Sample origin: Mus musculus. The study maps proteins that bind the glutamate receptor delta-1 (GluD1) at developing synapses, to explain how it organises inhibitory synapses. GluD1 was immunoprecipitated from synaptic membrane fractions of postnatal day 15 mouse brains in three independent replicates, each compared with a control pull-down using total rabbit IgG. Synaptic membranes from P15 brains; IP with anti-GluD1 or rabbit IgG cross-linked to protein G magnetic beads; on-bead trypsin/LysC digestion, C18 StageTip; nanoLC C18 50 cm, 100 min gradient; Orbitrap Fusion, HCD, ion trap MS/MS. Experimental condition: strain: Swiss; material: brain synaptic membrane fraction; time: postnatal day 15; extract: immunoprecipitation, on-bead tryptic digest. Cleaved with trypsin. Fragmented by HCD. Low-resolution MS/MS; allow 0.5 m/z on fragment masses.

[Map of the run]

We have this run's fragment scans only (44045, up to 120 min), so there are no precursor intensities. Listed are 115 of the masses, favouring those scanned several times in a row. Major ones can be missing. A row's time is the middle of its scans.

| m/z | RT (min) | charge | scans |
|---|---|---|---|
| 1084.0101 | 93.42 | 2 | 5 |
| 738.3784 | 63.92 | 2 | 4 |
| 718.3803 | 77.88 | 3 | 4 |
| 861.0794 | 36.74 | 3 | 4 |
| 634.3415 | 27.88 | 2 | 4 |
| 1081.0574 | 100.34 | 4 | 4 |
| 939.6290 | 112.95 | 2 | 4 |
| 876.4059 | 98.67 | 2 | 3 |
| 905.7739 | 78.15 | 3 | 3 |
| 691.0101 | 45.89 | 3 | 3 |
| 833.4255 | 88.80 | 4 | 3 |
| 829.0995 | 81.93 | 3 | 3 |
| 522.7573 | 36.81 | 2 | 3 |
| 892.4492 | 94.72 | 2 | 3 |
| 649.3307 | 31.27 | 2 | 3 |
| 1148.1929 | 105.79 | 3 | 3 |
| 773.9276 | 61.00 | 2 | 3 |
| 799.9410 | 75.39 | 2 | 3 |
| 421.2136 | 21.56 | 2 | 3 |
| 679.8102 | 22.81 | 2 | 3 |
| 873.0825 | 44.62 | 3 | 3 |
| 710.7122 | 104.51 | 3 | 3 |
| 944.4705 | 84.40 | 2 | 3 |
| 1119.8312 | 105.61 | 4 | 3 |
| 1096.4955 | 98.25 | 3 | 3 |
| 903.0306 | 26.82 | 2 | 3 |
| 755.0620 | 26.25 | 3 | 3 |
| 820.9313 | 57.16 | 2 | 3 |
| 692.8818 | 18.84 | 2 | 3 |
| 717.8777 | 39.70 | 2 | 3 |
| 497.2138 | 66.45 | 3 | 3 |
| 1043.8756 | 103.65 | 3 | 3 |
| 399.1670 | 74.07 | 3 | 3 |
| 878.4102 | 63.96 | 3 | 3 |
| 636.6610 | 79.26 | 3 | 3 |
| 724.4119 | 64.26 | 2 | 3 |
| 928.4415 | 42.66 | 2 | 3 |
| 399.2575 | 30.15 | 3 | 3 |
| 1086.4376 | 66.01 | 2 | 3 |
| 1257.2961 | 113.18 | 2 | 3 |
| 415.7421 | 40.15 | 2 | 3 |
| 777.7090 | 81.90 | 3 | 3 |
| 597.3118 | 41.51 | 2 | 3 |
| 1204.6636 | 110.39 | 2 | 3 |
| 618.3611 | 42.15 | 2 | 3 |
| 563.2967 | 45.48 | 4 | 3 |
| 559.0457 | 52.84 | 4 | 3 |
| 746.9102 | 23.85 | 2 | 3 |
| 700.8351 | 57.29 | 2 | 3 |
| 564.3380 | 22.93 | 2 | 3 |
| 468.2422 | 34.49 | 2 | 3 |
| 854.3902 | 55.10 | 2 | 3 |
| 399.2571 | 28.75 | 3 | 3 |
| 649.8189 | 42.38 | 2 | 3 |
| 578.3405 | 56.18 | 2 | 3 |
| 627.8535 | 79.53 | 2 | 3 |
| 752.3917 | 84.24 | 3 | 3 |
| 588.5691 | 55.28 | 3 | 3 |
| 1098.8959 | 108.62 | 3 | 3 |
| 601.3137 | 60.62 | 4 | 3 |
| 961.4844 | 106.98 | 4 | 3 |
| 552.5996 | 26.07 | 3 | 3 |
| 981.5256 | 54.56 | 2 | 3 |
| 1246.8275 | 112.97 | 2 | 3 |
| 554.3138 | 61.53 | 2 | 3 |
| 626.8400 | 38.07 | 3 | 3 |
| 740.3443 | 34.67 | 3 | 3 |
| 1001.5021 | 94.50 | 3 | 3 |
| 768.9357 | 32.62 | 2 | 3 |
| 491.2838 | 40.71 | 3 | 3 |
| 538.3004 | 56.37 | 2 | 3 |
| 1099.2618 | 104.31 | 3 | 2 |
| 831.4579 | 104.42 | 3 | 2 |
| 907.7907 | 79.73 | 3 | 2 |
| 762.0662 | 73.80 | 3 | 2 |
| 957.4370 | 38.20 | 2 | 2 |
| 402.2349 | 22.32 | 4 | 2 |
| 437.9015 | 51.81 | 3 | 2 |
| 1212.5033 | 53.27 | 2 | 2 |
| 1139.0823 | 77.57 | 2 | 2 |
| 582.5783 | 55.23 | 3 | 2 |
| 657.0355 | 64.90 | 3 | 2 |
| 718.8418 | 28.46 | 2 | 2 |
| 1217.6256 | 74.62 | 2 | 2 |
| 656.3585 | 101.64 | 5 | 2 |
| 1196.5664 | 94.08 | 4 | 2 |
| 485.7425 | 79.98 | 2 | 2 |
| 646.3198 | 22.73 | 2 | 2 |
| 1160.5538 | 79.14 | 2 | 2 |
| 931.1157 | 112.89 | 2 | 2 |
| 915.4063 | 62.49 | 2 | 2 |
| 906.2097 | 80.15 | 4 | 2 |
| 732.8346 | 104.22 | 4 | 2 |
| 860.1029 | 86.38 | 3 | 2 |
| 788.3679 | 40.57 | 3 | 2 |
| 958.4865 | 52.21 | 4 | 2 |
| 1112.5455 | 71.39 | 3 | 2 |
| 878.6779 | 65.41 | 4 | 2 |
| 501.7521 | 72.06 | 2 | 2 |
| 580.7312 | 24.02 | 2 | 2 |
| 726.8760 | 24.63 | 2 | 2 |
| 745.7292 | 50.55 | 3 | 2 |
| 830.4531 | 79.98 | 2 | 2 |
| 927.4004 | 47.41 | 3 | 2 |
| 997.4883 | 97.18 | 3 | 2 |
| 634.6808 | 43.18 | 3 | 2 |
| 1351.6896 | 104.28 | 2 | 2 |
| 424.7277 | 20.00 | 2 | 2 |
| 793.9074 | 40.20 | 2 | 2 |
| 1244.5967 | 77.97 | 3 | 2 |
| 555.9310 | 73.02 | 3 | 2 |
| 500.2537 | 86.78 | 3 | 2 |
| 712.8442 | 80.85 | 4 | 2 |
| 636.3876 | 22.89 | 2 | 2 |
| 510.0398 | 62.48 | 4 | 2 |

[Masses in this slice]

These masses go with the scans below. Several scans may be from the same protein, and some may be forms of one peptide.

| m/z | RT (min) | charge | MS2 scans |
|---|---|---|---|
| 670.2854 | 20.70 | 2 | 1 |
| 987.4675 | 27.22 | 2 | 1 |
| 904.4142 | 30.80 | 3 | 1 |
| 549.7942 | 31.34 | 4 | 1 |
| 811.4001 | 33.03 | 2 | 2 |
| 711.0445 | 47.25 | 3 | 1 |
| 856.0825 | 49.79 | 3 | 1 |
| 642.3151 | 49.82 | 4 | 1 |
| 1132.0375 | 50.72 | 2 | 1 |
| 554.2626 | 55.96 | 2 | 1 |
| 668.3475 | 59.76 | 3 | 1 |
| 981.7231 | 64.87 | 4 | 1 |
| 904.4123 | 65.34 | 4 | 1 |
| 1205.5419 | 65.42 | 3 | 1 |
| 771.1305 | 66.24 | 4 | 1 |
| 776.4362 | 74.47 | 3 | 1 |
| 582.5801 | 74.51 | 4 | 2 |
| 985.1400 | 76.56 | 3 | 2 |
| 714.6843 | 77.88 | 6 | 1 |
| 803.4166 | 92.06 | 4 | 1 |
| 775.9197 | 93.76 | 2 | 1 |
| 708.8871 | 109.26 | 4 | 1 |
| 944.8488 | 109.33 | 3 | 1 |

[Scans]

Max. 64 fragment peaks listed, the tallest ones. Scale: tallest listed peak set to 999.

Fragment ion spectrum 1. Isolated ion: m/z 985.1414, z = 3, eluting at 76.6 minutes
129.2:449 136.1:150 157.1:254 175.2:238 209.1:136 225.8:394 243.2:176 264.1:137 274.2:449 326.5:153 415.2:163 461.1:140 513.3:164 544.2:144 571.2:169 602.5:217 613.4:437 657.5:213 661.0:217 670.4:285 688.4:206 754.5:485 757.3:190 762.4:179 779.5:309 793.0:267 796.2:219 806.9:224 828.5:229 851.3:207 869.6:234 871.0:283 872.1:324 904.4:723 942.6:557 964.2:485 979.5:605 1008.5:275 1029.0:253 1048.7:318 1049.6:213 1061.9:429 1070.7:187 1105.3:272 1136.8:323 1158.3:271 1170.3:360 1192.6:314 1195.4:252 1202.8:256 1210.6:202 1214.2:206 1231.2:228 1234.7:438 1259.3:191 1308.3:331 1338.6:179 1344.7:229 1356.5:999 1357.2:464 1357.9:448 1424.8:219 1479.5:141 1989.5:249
Best match: KNPFEESSEPWDSSMNLFSKPIEVR (confidence 0.90)
Explained peaks: 157.1 y1-H2O, 175.2 y1, 243.2 b2, 274.2 y2, 415.2 y7 2+, 613.4 y5, 754.5 y13 2+, 828.5 y7, 851.3 b22 3+, 872.1 y22 3+, 942.6 y24 3+, 979.5 p-H2O 3+, 1048.7 b9, 1049.6 b9 M+1, 1061.9 y18 2+, 1070.7 y9-H2O, 1105.3 y19 2+, 1202.8 y10, 1210.6 b21-H2O 2+, 1356.5 y23 2+

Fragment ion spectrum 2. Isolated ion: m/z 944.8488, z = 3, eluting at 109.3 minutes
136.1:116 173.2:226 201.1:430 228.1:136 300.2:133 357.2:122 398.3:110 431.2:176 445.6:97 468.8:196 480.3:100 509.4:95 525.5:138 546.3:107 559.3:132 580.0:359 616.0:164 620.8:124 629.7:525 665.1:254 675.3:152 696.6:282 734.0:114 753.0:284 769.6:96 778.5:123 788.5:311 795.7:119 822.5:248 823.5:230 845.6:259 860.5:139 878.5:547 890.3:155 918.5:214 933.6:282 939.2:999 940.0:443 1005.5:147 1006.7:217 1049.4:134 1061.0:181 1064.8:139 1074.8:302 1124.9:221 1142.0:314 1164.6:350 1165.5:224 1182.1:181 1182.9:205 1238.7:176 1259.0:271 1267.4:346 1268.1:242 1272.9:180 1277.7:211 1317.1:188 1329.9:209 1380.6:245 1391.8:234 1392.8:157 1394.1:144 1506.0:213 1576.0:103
Best match: SLVGLDKFLGQVAINLNDIFEDKQR (confidence 0.99)
Explained peaks: 173.2 a2, 201.1 b2, 300.2 b3, 357.2 b4, 431.2 y3, 546.3 y4, 559.3 y14 3+, 580.0 b11 2+, 629.7 b12 2+, 665.1 b13 2+, 675.3 y5, 696.6 y11 2+ or b7-NH3, 753.0 y12 2+, 769.6 b15-H2O 2+, 778.5 b15 2+, 788.5 y13 2+, 822.5 y6, 860.5 b8, 878.5 y23 3+, 918.5 y7-NH3, 939.2 p-H2O 3+, 1061.0 y18 2+, 1124.9 y19 2+, 1164.6 y9, 1165.5 y9 M+1, 1182.1 y20 2+, 1238.7 y21 2+, 1267.4 y22 2+, 1277.7 y10, 1317.1 y23 2+, 1329.9 b24 2+, 1391.8 y11, 1392.8 y11 M+1, 1576.0 y13

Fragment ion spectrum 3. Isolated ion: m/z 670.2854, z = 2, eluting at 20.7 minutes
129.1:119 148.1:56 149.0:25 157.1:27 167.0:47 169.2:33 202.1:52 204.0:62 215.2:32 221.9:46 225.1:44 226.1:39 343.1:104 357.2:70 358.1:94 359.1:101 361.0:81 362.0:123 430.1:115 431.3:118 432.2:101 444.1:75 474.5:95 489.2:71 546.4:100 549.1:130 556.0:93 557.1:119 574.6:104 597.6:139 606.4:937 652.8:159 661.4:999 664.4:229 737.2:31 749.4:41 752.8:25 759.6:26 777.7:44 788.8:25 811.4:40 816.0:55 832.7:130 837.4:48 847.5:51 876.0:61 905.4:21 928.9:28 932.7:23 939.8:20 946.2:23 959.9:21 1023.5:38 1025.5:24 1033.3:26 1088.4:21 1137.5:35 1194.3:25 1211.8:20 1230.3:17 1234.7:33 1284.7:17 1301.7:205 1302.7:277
Best match: no confident match

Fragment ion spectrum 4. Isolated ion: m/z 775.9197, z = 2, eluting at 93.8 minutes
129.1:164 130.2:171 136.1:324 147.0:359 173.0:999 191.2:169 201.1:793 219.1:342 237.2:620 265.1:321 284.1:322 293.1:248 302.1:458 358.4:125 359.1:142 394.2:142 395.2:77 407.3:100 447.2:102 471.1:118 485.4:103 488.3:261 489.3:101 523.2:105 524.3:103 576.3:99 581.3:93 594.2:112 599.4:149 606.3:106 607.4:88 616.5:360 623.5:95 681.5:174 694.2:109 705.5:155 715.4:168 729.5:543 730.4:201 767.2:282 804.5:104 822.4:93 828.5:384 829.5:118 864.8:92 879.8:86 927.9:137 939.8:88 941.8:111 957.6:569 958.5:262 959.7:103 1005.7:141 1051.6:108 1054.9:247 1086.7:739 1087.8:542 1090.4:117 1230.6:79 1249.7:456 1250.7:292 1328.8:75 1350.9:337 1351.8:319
Best match: SLTYEEVLQELVK (confidence 0.99)
Explained peaks: 129.1 y1-H2O, 130.2 y1-NH3, 136.1 immonium Y, 147.0 y1, 173.0 a2, 201.1 b2, 284.1 b3-H2O, 302.1 b3, 359.1 y3, 447.2 b4-H2O, 488.3 y4, 489.3 y4 M+1, 576.3 b5-H2O, 594.2 b5, 599.4 y5-NH3, 616.5 y5, 729.5 y6, 730.4 y6 M+1, 767.2 p-H2O 2+, 804.5 b7-H2O, 822.4 b7, 828.5 y7, 829.5 y7 M+1, 957.6 y8, 958.5 y8 M+1, 1086.7 y9, 1087.8 y9 M+1, 1249.7 y10, 1250.7 y10 M+1, 1350.9 y11, 1351.8 y11 M+1

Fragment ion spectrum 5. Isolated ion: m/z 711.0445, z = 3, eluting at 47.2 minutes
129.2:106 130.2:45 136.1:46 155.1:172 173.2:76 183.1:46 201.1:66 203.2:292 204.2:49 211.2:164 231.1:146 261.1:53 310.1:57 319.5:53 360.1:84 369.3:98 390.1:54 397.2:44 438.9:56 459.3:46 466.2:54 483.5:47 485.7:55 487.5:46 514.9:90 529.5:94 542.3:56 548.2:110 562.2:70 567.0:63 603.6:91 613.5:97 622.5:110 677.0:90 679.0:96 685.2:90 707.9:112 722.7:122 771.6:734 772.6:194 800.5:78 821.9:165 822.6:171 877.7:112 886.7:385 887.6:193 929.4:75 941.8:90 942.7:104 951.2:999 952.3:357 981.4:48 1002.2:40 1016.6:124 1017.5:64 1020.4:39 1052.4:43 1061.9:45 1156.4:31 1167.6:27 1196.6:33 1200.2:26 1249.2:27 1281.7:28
Best match: VMEETPSILRVPYEPSRK (confidence 0.99)
Explained peaks: 129.2 y1-H2O, 136.1 immonium Y, 203.2 a2, 231.1 b2, 360.1 b3, 438.9 y7 2+, 514.9 y13 3+, 677.0 b12 2+, 722.7 y12 2+, 771.6 y13 2+, 821.9 y14 2+, 877.7 y15-H2O 2+, 886.7 y15 2+, 951.2 y16 2+, 1016.6 y17 2+, 1156.4 b10

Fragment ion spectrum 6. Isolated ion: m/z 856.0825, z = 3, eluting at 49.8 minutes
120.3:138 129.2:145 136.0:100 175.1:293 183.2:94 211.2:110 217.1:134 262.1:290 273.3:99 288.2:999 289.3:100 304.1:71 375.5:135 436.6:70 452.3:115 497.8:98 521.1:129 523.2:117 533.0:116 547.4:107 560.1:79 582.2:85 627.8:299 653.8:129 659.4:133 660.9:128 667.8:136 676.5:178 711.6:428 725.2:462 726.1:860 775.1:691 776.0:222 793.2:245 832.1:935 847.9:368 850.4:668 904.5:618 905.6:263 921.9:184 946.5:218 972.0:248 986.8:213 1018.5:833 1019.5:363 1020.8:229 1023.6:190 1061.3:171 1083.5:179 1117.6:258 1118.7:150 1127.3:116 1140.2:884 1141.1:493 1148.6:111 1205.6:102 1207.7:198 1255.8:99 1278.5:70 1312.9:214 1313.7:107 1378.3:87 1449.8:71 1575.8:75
Best match: FRASTIMPSSSFHVNPTSSEDLR (confidence 0.99)
Explained peaks: 175.1 y1, 288.2 y2, 304.1 b2, 627.8 y11 2+, 659.4 b6-NH3, 676.5 b6, 725.2 b13 2+, 775.1 b14 2+, 832.1 y15 2+ or b15 2+, 850.4 p-H2O 3+, 904.5 y8 or b8, 1018.5 y9, 1019.5 y9 M+1, 1117.6 y10, 1118.7 y10 M+1, 1140.2 b21 2+, 1148.6 b11-NH3, 1449.8 b13, 1575.8 y14

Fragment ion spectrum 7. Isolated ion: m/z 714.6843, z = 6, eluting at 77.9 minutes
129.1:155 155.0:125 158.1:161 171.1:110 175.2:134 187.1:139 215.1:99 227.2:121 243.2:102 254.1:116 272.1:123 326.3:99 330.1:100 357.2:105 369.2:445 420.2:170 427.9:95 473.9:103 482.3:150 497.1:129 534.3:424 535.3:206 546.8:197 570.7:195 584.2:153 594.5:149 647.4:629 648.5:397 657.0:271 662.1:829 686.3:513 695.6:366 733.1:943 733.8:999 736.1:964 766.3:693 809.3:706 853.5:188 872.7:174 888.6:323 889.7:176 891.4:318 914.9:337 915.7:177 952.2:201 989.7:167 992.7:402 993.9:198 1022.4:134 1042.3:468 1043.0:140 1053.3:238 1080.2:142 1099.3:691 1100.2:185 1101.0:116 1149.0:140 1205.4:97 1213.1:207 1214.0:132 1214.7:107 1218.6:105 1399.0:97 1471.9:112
Best match: KNHEEEMRDLQNVSTGDVNVEMNAAPGVDLTQLLNNMR selected as M+1 (confidence 0.55) / KNHEEEMRDLQN[Deamidated]VSTGDVNVEMNAAPGVDLTQLLNNMR (confidence 0.10) / KN[Deamidated]HEEEMRDLQNVSTGDVNVEMNAAPGVDLTQLLNNMR (confidence 0.10) / KNHEEEMRDLQNVSTGDVN[Deamidated]VEMNAAPGVDLTQLLNNMR (confidence 0.05) / another sequence or form (confidence 0.20)
Explained peaks (top candidate): 158.1 y1-NH3, 175.2 y1, 215.1 a2, 243.2 b2, 420.2 y3, 534.3 y4, 647.4 y5, 733.1 b19 3+, 736.1 y13 2+, 766.3 b20 3+, 809.3 b21 3+, 888.6 y7, 889.7 y7 M+1, 914.9 b24 3+, 989.7 y8 or b27 3+, 992.7 b17 2+, 1042.3 b18 2+, 1099.3 b19 2+, 1149.0 b20 2+, 1213.1 b21 2+

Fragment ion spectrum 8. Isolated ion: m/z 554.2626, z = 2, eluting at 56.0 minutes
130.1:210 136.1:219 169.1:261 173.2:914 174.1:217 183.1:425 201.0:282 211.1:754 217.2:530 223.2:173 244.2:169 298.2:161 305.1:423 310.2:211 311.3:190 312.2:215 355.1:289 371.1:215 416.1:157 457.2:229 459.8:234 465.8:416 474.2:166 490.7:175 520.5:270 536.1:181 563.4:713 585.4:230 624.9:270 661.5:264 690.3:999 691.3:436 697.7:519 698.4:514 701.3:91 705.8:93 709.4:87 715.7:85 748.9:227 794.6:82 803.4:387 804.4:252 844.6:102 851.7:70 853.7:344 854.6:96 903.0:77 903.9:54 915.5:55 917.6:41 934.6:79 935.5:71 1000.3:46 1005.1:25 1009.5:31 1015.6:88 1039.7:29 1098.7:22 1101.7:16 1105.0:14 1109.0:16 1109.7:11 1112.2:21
Best match: [Acetyl]-MMLSEQAQK (confidence 0.95)
Explained peaks: 130.1 y1-NH3, 305.1 b2, 457.2 y4-NH3, 474.2 y4, 690.3 y6, 691.3 y6 M+1, 803.4 y7, 804.4 y7 M+1, 917.6 y8-NH3, 934.6 y8

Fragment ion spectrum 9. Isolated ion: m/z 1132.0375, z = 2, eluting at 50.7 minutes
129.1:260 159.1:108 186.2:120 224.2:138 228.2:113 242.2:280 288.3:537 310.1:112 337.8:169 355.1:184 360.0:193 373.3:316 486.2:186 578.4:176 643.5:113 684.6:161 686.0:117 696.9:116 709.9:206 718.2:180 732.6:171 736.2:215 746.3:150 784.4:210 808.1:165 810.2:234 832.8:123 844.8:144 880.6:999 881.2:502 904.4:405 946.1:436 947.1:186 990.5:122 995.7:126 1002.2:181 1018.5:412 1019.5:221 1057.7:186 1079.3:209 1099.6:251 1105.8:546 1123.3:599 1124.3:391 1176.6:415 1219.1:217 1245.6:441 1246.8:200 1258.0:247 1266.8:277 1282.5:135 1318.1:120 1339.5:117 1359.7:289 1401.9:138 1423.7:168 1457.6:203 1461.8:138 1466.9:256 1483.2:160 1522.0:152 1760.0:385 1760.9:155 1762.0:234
Against scan 6, this peptide measures about 303.17 Da lighter. The peaks in common include that scan's y2 and y9. Moved by the same mass: scan 6's b6 to 373.3 (b4 here).
Best match: ASTIMPSSSFHVNPTSSEDLR (confidence 0.90)
Explained peaks: 159.1 b2, 242.2 b3-H2O, 288.3 y2, 373.3 b4, 486.2 b5-H2O, 880.6 y16 2+, 904.4 y8, 946.1 y17 2+, 1018.5 y9, 1019.5 y9 M+1, 1099.6 y10-H2O, 1123.3 p-H2O 2+, 1245.6 b12, 1246.8 b12 M+1, 1359.7 b13, 1401.9 y12, 1760.0 y16, 1760.9 y16 M+1

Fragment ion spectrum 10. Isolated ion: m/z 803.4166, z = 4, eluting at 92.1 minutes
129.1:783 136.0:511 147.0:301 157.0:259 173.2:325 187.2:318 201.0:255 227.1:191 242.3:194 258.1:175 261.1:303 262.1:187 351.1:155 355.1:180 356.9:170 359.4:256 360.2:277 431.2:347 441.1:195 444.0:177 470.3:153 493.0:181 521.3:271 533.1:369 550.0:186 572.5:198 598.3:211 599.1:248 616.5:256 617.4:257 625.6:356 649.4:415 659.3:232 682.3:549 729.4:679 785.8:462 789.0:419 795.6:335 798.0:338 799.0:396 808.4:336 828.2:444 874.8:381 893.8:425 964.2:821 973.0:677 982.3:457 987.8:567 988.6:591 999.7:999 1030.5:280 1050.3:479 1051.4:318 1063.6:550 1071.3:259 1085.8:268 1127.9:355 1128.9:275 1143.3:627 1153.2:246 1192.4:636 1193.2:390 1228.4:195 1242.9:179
Against scan 4, this peptide measures about 1659.81 Da heavier. The peaks in common include that scan's y1, y3, y5 and y6.
Best match: KIPDNNPFDATAGYRSLTYEEVLQELVK (confidence 0.99)
Explained peaks: 129.1 y1-H2O, 136.0 immonium Y, 147.0 y1, 242.3 b2, 359.4 y3, 521.3 b9 2+, 598.3 y5-H2O or b11-H2O 2+, 616.5 y5, 682.3 b6, 729.4 y6, 799.0 p-H2O 4+, 828.2 y7 or b22 3+, 874.8 b16 2+, 964.2 y16 2+, 999.7 y17 2+, 1050.3 y18 2+, 1085.8 y19 2+, 1127.9 b20 2+, 1143.3 y20 2+, 1192.4 b21 2+

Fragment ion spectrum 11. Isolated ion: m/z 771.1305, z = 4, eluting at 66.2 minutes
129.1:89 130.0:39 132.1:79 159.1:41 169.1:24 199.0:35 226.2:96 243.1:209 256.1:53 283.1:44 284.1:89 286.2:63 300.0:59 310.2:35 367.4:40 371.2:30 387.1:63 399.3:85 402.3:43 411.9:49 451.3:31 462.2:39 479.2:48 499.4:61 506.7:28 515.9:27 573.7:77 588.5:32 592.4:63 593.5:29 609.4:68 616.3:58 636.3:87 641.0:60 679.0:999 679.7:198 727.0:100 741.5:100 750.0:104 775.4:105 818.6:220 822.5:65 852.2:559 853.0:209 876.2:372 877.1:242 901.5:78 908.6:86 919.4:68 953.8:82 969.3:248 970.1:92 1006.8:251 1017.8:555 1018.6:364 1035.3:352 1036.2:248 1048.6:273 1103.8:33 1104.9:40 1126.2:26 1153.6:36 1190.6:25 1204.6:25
Compared with scan 1, this peptide measures about 128.09 Da heavier. Recurring here: that scan's b2 and b9. Moved by the same mass, divided by the ion's charge: that scan's y2 to 402.3 (y3 here), y5 to 741.5 (y6 here), y13 2+ to 818.6 (y14 2+ here).
Best match: KNPFEESSEPWDSSMNLFSKPIEVRK (confidence 0.90)
Explained peaks: 129.1 y1-H2O, 159.1 immonium W, 226.2 b2-NH3, 243.1 b2, 286.2 y2-NH3, 402.3 y3, 616.3 b5, 679.0 y17 3+, 741.5 y6, 775.4 y13 2+ or b20-H2O 3+, 818.6 y14 2+, 876.2 y15 2+, 901.5 b8-H2O, 919.4 b8, 969.3 y16 2+, 1017.8 y17 2+, 1048.6 b9, 1103.8 y9

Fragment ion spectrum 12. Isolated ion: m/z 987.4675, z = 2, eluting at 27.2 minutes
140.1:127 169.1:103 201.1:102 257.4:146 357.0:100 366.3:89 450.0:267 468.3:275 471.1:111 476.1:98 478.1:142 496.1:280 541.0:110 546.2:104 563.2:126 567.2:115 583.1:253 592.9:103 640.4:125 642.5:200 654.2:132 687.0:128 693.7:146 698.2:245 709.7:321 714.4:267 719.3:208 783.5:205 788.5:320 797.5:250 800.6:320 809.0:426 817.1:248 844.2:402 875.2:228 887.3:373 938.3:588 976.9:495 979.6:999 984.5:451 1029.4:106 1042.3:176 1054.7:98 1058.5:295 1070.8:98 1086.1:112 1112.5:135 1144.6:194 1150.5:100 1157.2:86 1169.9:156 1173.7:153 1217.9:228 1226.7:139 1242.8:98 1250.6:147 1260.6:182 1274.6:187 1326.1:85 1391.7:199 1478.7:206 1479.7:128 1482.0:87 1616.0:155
Best match: LSSAHSMSDLTGSHLSSEK (confidence 0.99)
Explained peaks: 201.1 b2, 450.0 y4, 478.1 b5-H2O, 496.1 b5, 546.2 y5-NH3, 563.2 y5, 583.1 b6, 714.4 b7, 844.2 y8, 887.3 y17 2+, 1029.4 b10, 1058.5 y10, 1112.5 b11-H2O, 1173.7 y11, 1260.6 y12, 1274.6 b13, 1391.7 y13, 1478.7 y14, 1479.7 y14 M+1

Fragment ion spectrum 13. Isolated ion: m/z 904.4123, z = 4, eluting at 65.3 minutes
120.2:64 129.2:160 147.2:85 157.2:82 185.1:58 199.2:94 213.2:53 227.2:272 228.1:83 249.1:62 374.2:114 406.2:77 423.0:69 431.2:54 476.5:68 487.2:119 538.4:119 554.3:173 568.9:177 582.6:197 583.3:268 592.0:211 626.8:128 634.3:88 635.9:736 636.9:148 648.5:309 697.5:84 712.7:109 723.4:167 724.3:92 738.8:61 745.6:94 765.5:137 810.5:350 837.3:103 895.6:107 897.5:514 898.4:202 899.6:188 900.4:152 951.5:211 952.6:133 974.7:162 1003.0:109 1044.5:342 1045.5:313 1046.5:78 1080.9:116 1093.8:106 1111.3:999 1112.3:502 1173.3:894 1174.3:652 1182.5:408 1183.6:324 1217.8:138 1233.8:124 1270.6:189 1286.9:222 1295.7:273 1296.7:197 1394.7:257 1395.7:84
Best match: KSDGVFSDTSSAIVPSTHMPDANPEFSSGEMQMK (confidence 0.99)
Explained peaks: 120.2 immonium F, 129.2 y1-H2O, 147.2 y1, 199.2 b2-NH3, 406.2 y3, 487.2 b5, 592.0 b12 2+, 634.3 b6, 635.9 y11 2+, 648.5 b13 2+, 723.4 y6, 724.3 y6 M+1, 810.5 y7, 897.5 y8, 898.4 y8 M+1, 974.7 b19 2+, 1044.5 y9, 1080.9 b21 2+, 1111.3 y20 2+, 1173.3 b23 2+, 1182.5 b12, 1183.6 b12 M+1, 1270.6 y11, 1295.7 b13, 1296.7 b13 M+1, 1394.7 b14, 1395.7 b14 M+1

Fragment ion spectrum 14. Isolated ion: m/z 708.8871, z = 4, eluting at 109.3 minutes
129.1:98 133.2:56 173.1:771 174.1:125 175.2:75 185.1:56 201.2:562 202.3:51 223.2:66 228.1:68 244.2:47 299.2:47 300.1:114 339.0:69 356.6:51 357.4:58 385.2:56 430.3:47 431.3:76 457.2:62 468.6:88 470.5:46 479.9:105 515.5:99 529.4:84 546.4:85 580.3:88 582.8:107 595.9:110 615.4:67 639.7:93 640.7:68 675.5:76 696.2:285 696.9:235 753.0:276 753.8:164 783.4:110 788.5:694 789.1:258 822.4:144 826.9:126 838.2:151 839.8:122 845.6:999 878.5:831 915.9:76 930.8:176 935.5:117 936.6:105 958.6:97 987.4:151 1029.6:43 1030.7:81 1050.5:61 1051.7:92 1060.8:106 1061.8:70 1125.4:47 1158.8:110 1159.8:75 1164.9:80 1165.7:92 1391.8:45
Same neutral mass as scan 2, in a different charge state and at about the same time. Recurring here: scan 2's y4, y5, y6, y11, y12 2+, y13 2+, y18 2+ and y23 3+.
Best match: SLVGLDKFLGQVAINLNDIFEDKQR (confidence 0.99)
Explained peaks: 173.1 a2, 201.2 b2, 300.1 b3, 431.3 y3, 470.5 b5, 546.4 y4, 582.8 y9 2+, 675.5 y5, 753.0 y12 2+, 788.5 y13 2+, 822.4 y6, 838.2 y14 2+, 845.6 y22 3+, 878.5 y23 3+, 915.9 y24 3+, 930.8 y16 2+, 935.5 y7, 987.4 y17 2+, 1030.7 b10, 1050.5 y8, 1051.7 y18-H2O 2+, 1060.8 y18 2+, 1158.8 b11, 1159.8 b11 M+1, 1391.8 y11

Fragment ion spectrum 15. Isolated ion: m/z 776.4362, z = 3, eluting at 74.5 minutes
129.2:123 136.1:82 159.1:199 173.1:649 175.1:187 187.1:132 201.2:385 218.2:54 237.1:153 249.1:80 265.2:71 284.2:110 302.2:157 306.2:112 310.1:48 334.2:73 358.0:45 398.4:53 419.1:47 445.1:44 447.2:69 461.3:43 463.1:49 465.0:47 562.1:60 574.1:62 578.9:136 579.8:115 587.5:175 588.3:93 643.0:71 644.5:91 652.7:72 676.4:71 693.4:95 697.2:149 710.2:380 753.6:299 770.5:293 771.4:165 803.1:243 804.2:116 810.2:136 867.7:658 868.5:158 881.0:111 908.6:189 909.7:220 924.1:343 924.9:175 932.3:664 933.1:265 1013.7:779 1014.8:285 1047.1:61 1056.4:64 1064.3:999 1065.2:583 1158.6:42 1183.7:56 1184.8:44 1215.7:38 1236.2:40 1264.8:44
Relative to scan 4, this peptide measures about 776.46 Da heavier. Recurring here: that scan's b2 and b3. Moved by the same mass: scan 4's y4 to 1264.8 (y10 here).
Best match: SLTYEEVLQELVKHKELLR (confidence 0.99)
Explained peaks: 136.1 immonium Y, 173.1 a2, 175.1 y1, 201.2 b2, 284.2 b3-H2O, 302.2 b3, 398.4 y6 2+, 447.2 b4-H2O, 578.9 y14 3+, 644.5 b11-H2O 2+, 697.2 y11 2+, 710.2 y17 3+, 753.6 y12 2+, 770.5 p-H2O 3+, 803.1 y13 2+, 867.7 y14 2+, 932.3 y15 2+, 1013.7 y16 2+, 1064.3 y17 2+, 1264.8 y10

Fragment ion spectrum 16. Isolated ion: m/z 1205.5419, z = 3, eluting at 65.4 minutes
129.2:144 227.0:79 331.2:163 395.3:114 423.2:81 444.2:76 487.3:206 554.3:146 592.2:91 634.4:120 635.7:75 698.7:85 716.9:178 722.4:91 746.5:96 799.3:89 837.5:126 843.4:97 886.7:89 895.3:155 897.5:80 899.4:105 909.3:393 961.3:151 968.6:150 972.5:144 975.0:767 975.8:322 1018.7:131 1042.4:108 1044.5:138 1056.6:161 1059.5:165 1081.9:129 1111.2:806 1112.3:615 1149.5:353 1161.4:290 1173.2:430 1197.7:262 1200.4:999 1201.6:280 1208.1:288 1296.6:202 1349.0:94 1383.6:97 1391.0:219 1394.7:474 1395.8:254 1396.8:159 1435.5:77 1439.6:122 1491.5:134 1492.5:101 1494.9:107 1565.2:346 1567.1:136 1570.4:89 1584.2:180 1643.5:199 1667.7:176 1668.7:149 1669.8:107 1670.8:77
Same neutral mass as scan 13, at another charge and at about the same time. Recurring here: scan 13's b5, b6, b14, b23 2+, y9, y11 2+ and y20 2+.
Best match: KSDGVFSDTSSAIVPSTHMPDANPEFSSGEMQMK (confidence 0.99)
Explained peaks: 129.2 y1-H2O, 331.2 b3, 487.3 b5, 634.4 b6, 635.7 y11 2+, 746.5 b15 2+, 909.3 b18 2+, 968.6 y17 2+, 1044.5 y9, 1111.2 y20 2+, 1173.2 b23 2+, 1208.1 y22-H2O 2+, 1296.6 y24 2+, 1394.7 b14, 1395.8 b14 M+1, 1491.5 y28 2+, 1667.7 y15, 1668.7 y15 M+1

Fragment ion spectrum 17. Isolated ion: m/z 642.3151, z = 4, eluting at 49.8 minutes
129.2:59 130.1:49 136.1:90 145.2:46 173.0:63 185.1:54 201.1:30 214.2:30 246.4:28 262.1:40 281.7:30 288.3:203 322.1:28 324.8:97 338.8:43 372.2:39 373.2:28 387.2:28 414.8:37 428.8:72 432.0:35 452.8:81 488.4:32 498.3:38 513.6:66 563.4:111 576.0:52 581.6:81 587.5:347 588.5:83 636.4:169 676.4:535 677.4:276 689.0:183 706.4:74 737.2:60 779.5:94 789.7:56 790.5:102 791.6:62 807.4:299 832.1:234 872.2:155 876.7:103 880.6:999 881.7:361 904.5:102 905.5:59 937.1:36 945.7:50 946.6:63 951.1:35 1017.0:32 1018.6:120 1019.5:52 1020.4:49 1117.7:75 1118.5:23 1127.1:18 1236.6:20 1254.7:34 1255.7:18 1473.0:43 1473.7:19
Same neutral mass as scan 6, in a different charge state and at about the same time. Shared peaks include that scan's b6, y2, y9 and y10.
Best match: FRASTIMPSSSFHVNPTSSEDLR (confidence 0.99)
Explained peaks: 288.3 y2, 338.8 b6 2+, 452.8 b8 2+ or y8 2+, 563.4 b5, 587.5 y16 3+ or b16 3+, 676.4 b6, 677.4 b6 M+1, 706.4 y6, 779.5 a7 or y14-H2O 2+, 790.5 b7-NH3 or y7-NH3, 807.4 y7 or b7, 832.1 y15 2+ or b15 2+, 872.2 b16-NH3 2+ or y16-NH3 2+, 880.6 y16 2+ or b16 2+, 904.5 y8, 905.5 y8 M+1, 937.1 y17-H2O 2+, 1018.6 y9, 1019.5 y9 M+1, 1117.7 y10, 1118.5 y10 M+1, 1236.6 y11-H2O, 1254.7 y11, 1255.7 y11 M+1

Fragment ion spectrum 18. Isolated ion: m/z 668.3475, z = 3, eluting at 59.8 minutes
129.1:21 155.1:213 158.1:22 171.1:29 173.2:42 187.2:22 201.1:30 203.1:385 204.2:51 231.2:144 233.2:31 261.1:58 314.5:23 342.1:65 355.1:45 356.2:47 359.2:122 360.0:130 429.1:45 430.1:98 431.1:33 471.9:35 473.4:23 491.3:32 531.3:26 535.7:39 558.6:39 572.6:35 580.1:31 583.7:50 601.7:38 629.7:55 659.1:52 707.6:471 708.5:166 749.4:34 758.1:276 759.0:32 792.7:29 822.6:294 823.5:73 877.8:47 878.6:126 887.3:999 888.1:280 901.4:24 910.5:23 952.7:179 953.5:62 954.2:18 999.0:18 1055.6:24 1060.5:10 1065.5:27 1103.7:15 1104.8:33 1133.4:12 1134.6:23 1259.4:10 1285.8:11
Against scan 5, this peptide measures about 128.09 Da lighter. Shared peaks include that scan's b2 and b3. Moved by the same mass, divided by the ion's charge: scan 5's y13 2+ to 707.6 (y12 2+ here), y15 2+ to 822.6 (y14 2+ here), y17 2+ to 952.7 (y16 2+ here).
Best match: VMEETPSILRVPYEPSR (confidence 0.99)
Explained peaks: 203.1 a2, 231.2 b2, 359.2 y3, 360.0 b3, 707.6 y12 2+, 758.1 y13 2+ or b13 2+, 822.6 y14 2+, 887.3 b8 or y15 2+, 952.7 y16 2+

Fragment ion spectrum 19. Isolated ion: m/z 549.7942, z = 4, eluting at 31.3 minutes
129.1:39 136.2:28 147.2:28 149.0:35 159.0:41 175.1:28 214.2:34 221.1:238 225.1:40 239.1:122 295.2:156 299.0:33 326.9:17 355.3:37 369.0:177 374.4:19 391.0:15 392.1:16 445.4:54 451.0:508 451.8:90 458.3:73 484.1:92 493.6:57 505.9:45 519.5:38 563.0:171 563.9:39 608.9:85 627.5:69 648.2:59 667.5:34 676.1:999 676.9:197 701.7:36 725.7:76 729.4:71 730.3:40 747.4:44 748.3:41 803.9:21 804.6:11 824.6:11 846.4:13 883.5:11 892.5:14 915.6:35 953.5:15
Best match: QIDSFGVVPESGSLKSPHRR (confidence 0.99)
Explained peaks: 175.1 y1, 214.2 a2, 225.1 b2-NH3, 451.0 y12 3+, 484.1 y13 3+, 519.5 y9 2+, 563.0 y10 2+, 608.9 b12 2+, 627.5 y11 2+, 648.2 b6, 676.1 y12 2+, 725.7 y13 2+, 729.4 b7-H2O, 747.4 b7

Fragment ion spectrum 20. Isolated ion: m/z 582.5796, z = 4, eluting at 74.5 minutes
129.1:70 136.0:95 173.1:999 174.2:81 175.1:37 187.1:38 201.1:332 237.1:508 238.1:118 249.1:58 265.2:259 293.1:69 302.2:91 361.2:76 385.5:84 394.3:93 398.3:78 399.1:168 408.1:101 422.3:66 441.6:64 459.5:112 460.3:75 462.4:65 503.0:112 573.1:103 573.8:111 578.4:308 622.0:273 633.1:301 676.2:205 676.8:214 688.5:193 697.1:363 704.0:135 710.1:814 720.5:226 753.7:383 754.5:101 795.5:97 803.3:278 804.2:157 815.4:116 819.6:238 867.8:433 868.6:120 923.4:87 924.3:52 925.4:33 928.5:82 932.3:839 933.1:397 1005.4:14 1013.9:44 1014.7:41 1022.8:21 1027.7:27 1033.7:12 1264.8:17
Same neutral mass as scan 15, at another charge and at about the same time. Shared peaks include that scan's y10, y11 2+, y12 2+, y13 2+, y14 2+, y15 2+, y16 2+ and y17 3+.
Best match: SLTYEEVLQELVKHKELLR (confidence 0.99)
Explained peaks: 136.0 immonium Y, 173.1 a2, 201.1 b2, 302.2 b3, 398.3 y6 2+, 422.3 y10 3+, 462.4 y7 2+, 578.4 p-H2O 4+, 622.0 y15 3+, 633.1 y10 2+, 676.2 y16 3+, 697.1 y11 2+, 710.1 y17 3+, 753.7 y12 2+, 795.5 y6, 803.3 y13 2+, 867.8 y14 2+, 923.4 y7, 924.3 y7 M+1, 932.3 y15 2+, 1013.9 y16 2+, 1022.8 y8, 1264.8 y10

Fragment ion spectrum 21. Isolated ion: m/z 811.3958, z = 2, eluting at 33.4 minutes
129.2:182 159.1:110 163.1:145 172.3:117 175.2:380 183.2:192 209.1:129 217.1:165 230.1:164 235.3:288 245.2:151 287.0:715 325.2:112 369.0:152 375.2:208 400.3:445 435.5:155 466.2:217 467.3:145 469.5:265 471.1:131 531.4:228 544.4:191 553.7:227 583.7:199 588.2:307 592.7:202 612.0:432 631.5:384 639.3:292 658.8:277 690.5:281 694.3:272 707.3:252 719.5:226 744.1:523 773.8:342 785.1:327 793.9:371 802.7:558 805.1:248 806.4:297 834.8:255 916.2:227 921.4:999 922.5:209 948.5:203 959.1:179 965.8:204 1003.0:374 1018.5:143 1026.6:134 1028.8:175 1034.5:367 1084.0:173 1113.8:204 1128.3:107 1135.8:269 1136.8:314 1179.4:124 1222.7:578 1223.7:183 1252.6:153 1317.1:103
Best match: GNDLSTISDTSPMKR (confidence 0.99)
Explained peaks: 172.3 b2, 175.2 y1, 287.0 b3, 400.3 b4, 531.4 y4, 588.2 b6, 612.0 y11 2+, 719.5 y6, 802.7 p-H2O 2+, 921.4 y8, 922.5 y8 M+1, 1034.5 y9, 1135.8 y10, 1222.7 y11, 1223.7 y11 M+1

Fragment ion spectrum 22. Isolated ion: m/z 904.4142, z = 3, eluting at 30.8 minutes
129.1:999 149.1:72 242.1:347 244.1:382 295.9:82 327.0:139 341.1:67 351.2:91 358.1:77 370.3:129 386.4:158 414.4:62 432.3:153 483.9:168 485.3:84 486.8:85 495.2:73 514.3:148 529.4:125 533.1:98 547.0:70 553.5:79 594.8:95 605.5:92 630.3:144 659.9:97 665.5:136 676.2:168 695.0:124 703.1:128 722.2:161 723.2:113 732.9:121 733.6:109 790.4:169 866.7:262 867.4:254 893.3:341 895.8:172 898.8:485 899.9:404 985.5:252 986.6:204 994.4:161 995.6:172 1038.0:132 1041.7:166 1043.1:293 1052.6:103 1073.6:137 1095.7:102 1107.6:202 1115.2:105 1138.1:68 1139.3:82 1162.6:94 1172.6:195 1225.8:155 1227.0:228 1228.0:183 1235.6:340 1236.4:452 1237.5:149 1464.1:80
Best match: not identified

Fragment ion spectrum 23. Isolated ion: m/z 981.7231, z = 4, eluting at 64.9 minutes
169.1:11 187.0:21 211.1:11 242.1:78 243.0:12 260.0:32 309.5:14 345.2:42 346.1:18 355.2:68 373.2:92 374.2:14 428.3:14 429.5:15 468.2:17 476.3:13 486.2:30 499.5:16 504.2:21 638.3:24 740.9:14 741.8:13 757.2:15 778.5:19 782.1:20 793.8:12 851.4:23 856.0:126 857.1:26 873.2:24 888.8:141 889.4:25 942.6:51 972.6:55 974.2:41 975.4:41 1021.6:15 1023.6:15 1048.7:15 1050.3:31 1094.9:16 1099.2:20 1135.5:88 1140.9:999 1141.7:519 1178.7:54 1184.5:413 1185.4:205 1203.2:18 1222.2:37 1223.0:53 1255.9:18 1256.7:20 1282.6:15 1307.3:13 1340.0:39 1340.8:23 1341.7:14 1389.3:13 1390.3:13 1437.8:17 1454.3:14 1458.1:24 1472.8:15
Best match: ASTIMPSSSFHVNPTSSEDLRKIPDNNPFDATAGYR selected as M+1 (confidence 0.90)
Explained peaks: 242.1 b3-H2O, 260.0 b3, 355.2 b4-H2O, 373.2 b4, 374.2 b4 M+1, 486.2 b5-H2O, 504.2 b5, 638.3 y6, 1050.3 y28 3+, 1140.9 y31 3+, 1184.5 y32 3+, 1222.2 y33 3+, 1340.0 y24 2+, 1458.1 y26 2+

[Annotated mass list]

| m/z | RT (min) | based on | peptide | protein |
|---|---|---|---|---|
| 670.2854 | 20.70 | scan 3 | no label | - |
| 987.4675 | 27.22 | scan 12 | LSSAHSMSDLTGSHLSSEK | Rab11fip2 |
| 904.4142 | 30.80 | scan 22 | no label | - |
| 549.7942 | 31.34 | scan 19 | QIDSFGVVPESGSLKSPHRR | Rab11fip2 |
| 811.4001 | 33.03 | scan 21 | GNDLSTISDTSPMKR | Cacna1a |
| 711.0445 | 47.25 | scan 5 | VMEETPSILRVPYEPSRK | Rab11fip2 |
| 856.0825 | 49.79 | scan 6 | FRASTIMPSSSFHVNPTSSEDLR | Rab11fip2 |
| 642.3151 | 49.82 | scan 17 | FRASTIMPSSSFHVNPTSSEDLR | Rab11fip2 |
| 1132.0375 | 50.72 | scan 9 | ASTIMPSSSFHVNPTSSEDLR | Rab11fip2 |
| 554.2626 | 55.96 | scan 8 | [Acetyl]-MMLSEQAQK | Rab11fip2 |
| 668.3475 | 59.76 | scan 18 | VMEETPSILRVPYEPSR | Rab11fip2 |
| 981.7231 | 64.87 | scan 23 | ASTIMPSSSFHVNPTSSEDLRKIPDNNPFDATAGYR selected as M+1 | Rab11fip2 |
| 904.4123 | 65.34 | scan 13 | KSDGVFSDTSSAIVPSTHMPDANPEFSSGEMQMK | Rab11fip2 |
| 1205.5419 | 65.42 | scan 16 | KSDGVFSDTSSAIVPSTHMPDANPEFSSGEMQMK | Rab11fip2 |
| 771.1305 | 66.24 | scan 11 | KNPFEESSEPWDSSMNLFSKPIEVRK | Rab11fip2 |
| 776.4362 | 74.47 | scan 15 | SLTYEEVLQELVKHKELLR | Rab11fip2 |
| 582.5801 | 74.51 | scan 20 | SLTYEEVLQELVKHKELLR | Rab11fip2 |
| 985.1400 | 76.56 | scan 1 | KNPFEESSEPWDSSMNLFSKPIEVR | Rab11fip2 |
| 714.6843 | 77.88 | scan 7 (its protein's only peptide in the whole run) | KNHEEEMRDLQNVSTGDVNVEMNAAPGVDLTQLLNNMR selected as M+1 (uncertain) | Krt10 (or a close relative), a contaminant (rests on one peptide) |
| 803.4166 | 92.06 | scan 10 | KIPDNNPFDATAGYRSLTYEEVLQELVK | Rab11fip2 |
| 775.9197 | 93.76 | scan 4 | SLTYEEVLQELVK | Rab11fip2 |
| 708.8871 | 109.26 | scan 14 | SLVGLDKFLGQVAINLNDIFEDKQR | Rab11fip2 |
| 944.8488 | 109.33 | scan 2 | SLVGLDKFLGQVAINLNDIFEDKQR | Rab11fip2 |

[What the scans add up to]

- Scans 1, 2, 4, 5, 6, 8, 9, 10, 11, 12, 13, 14, 15, 16, 17, 18, 19, 20 and 23: 15 peptides of Rab11 family-interacting protein 2 (Rab11fip2, G3XA57). These scans cover residues 1-9, 90-114, 175-208, 222-240, 255-274, 322-347, 412-468 and 488-505 of its 512 residues.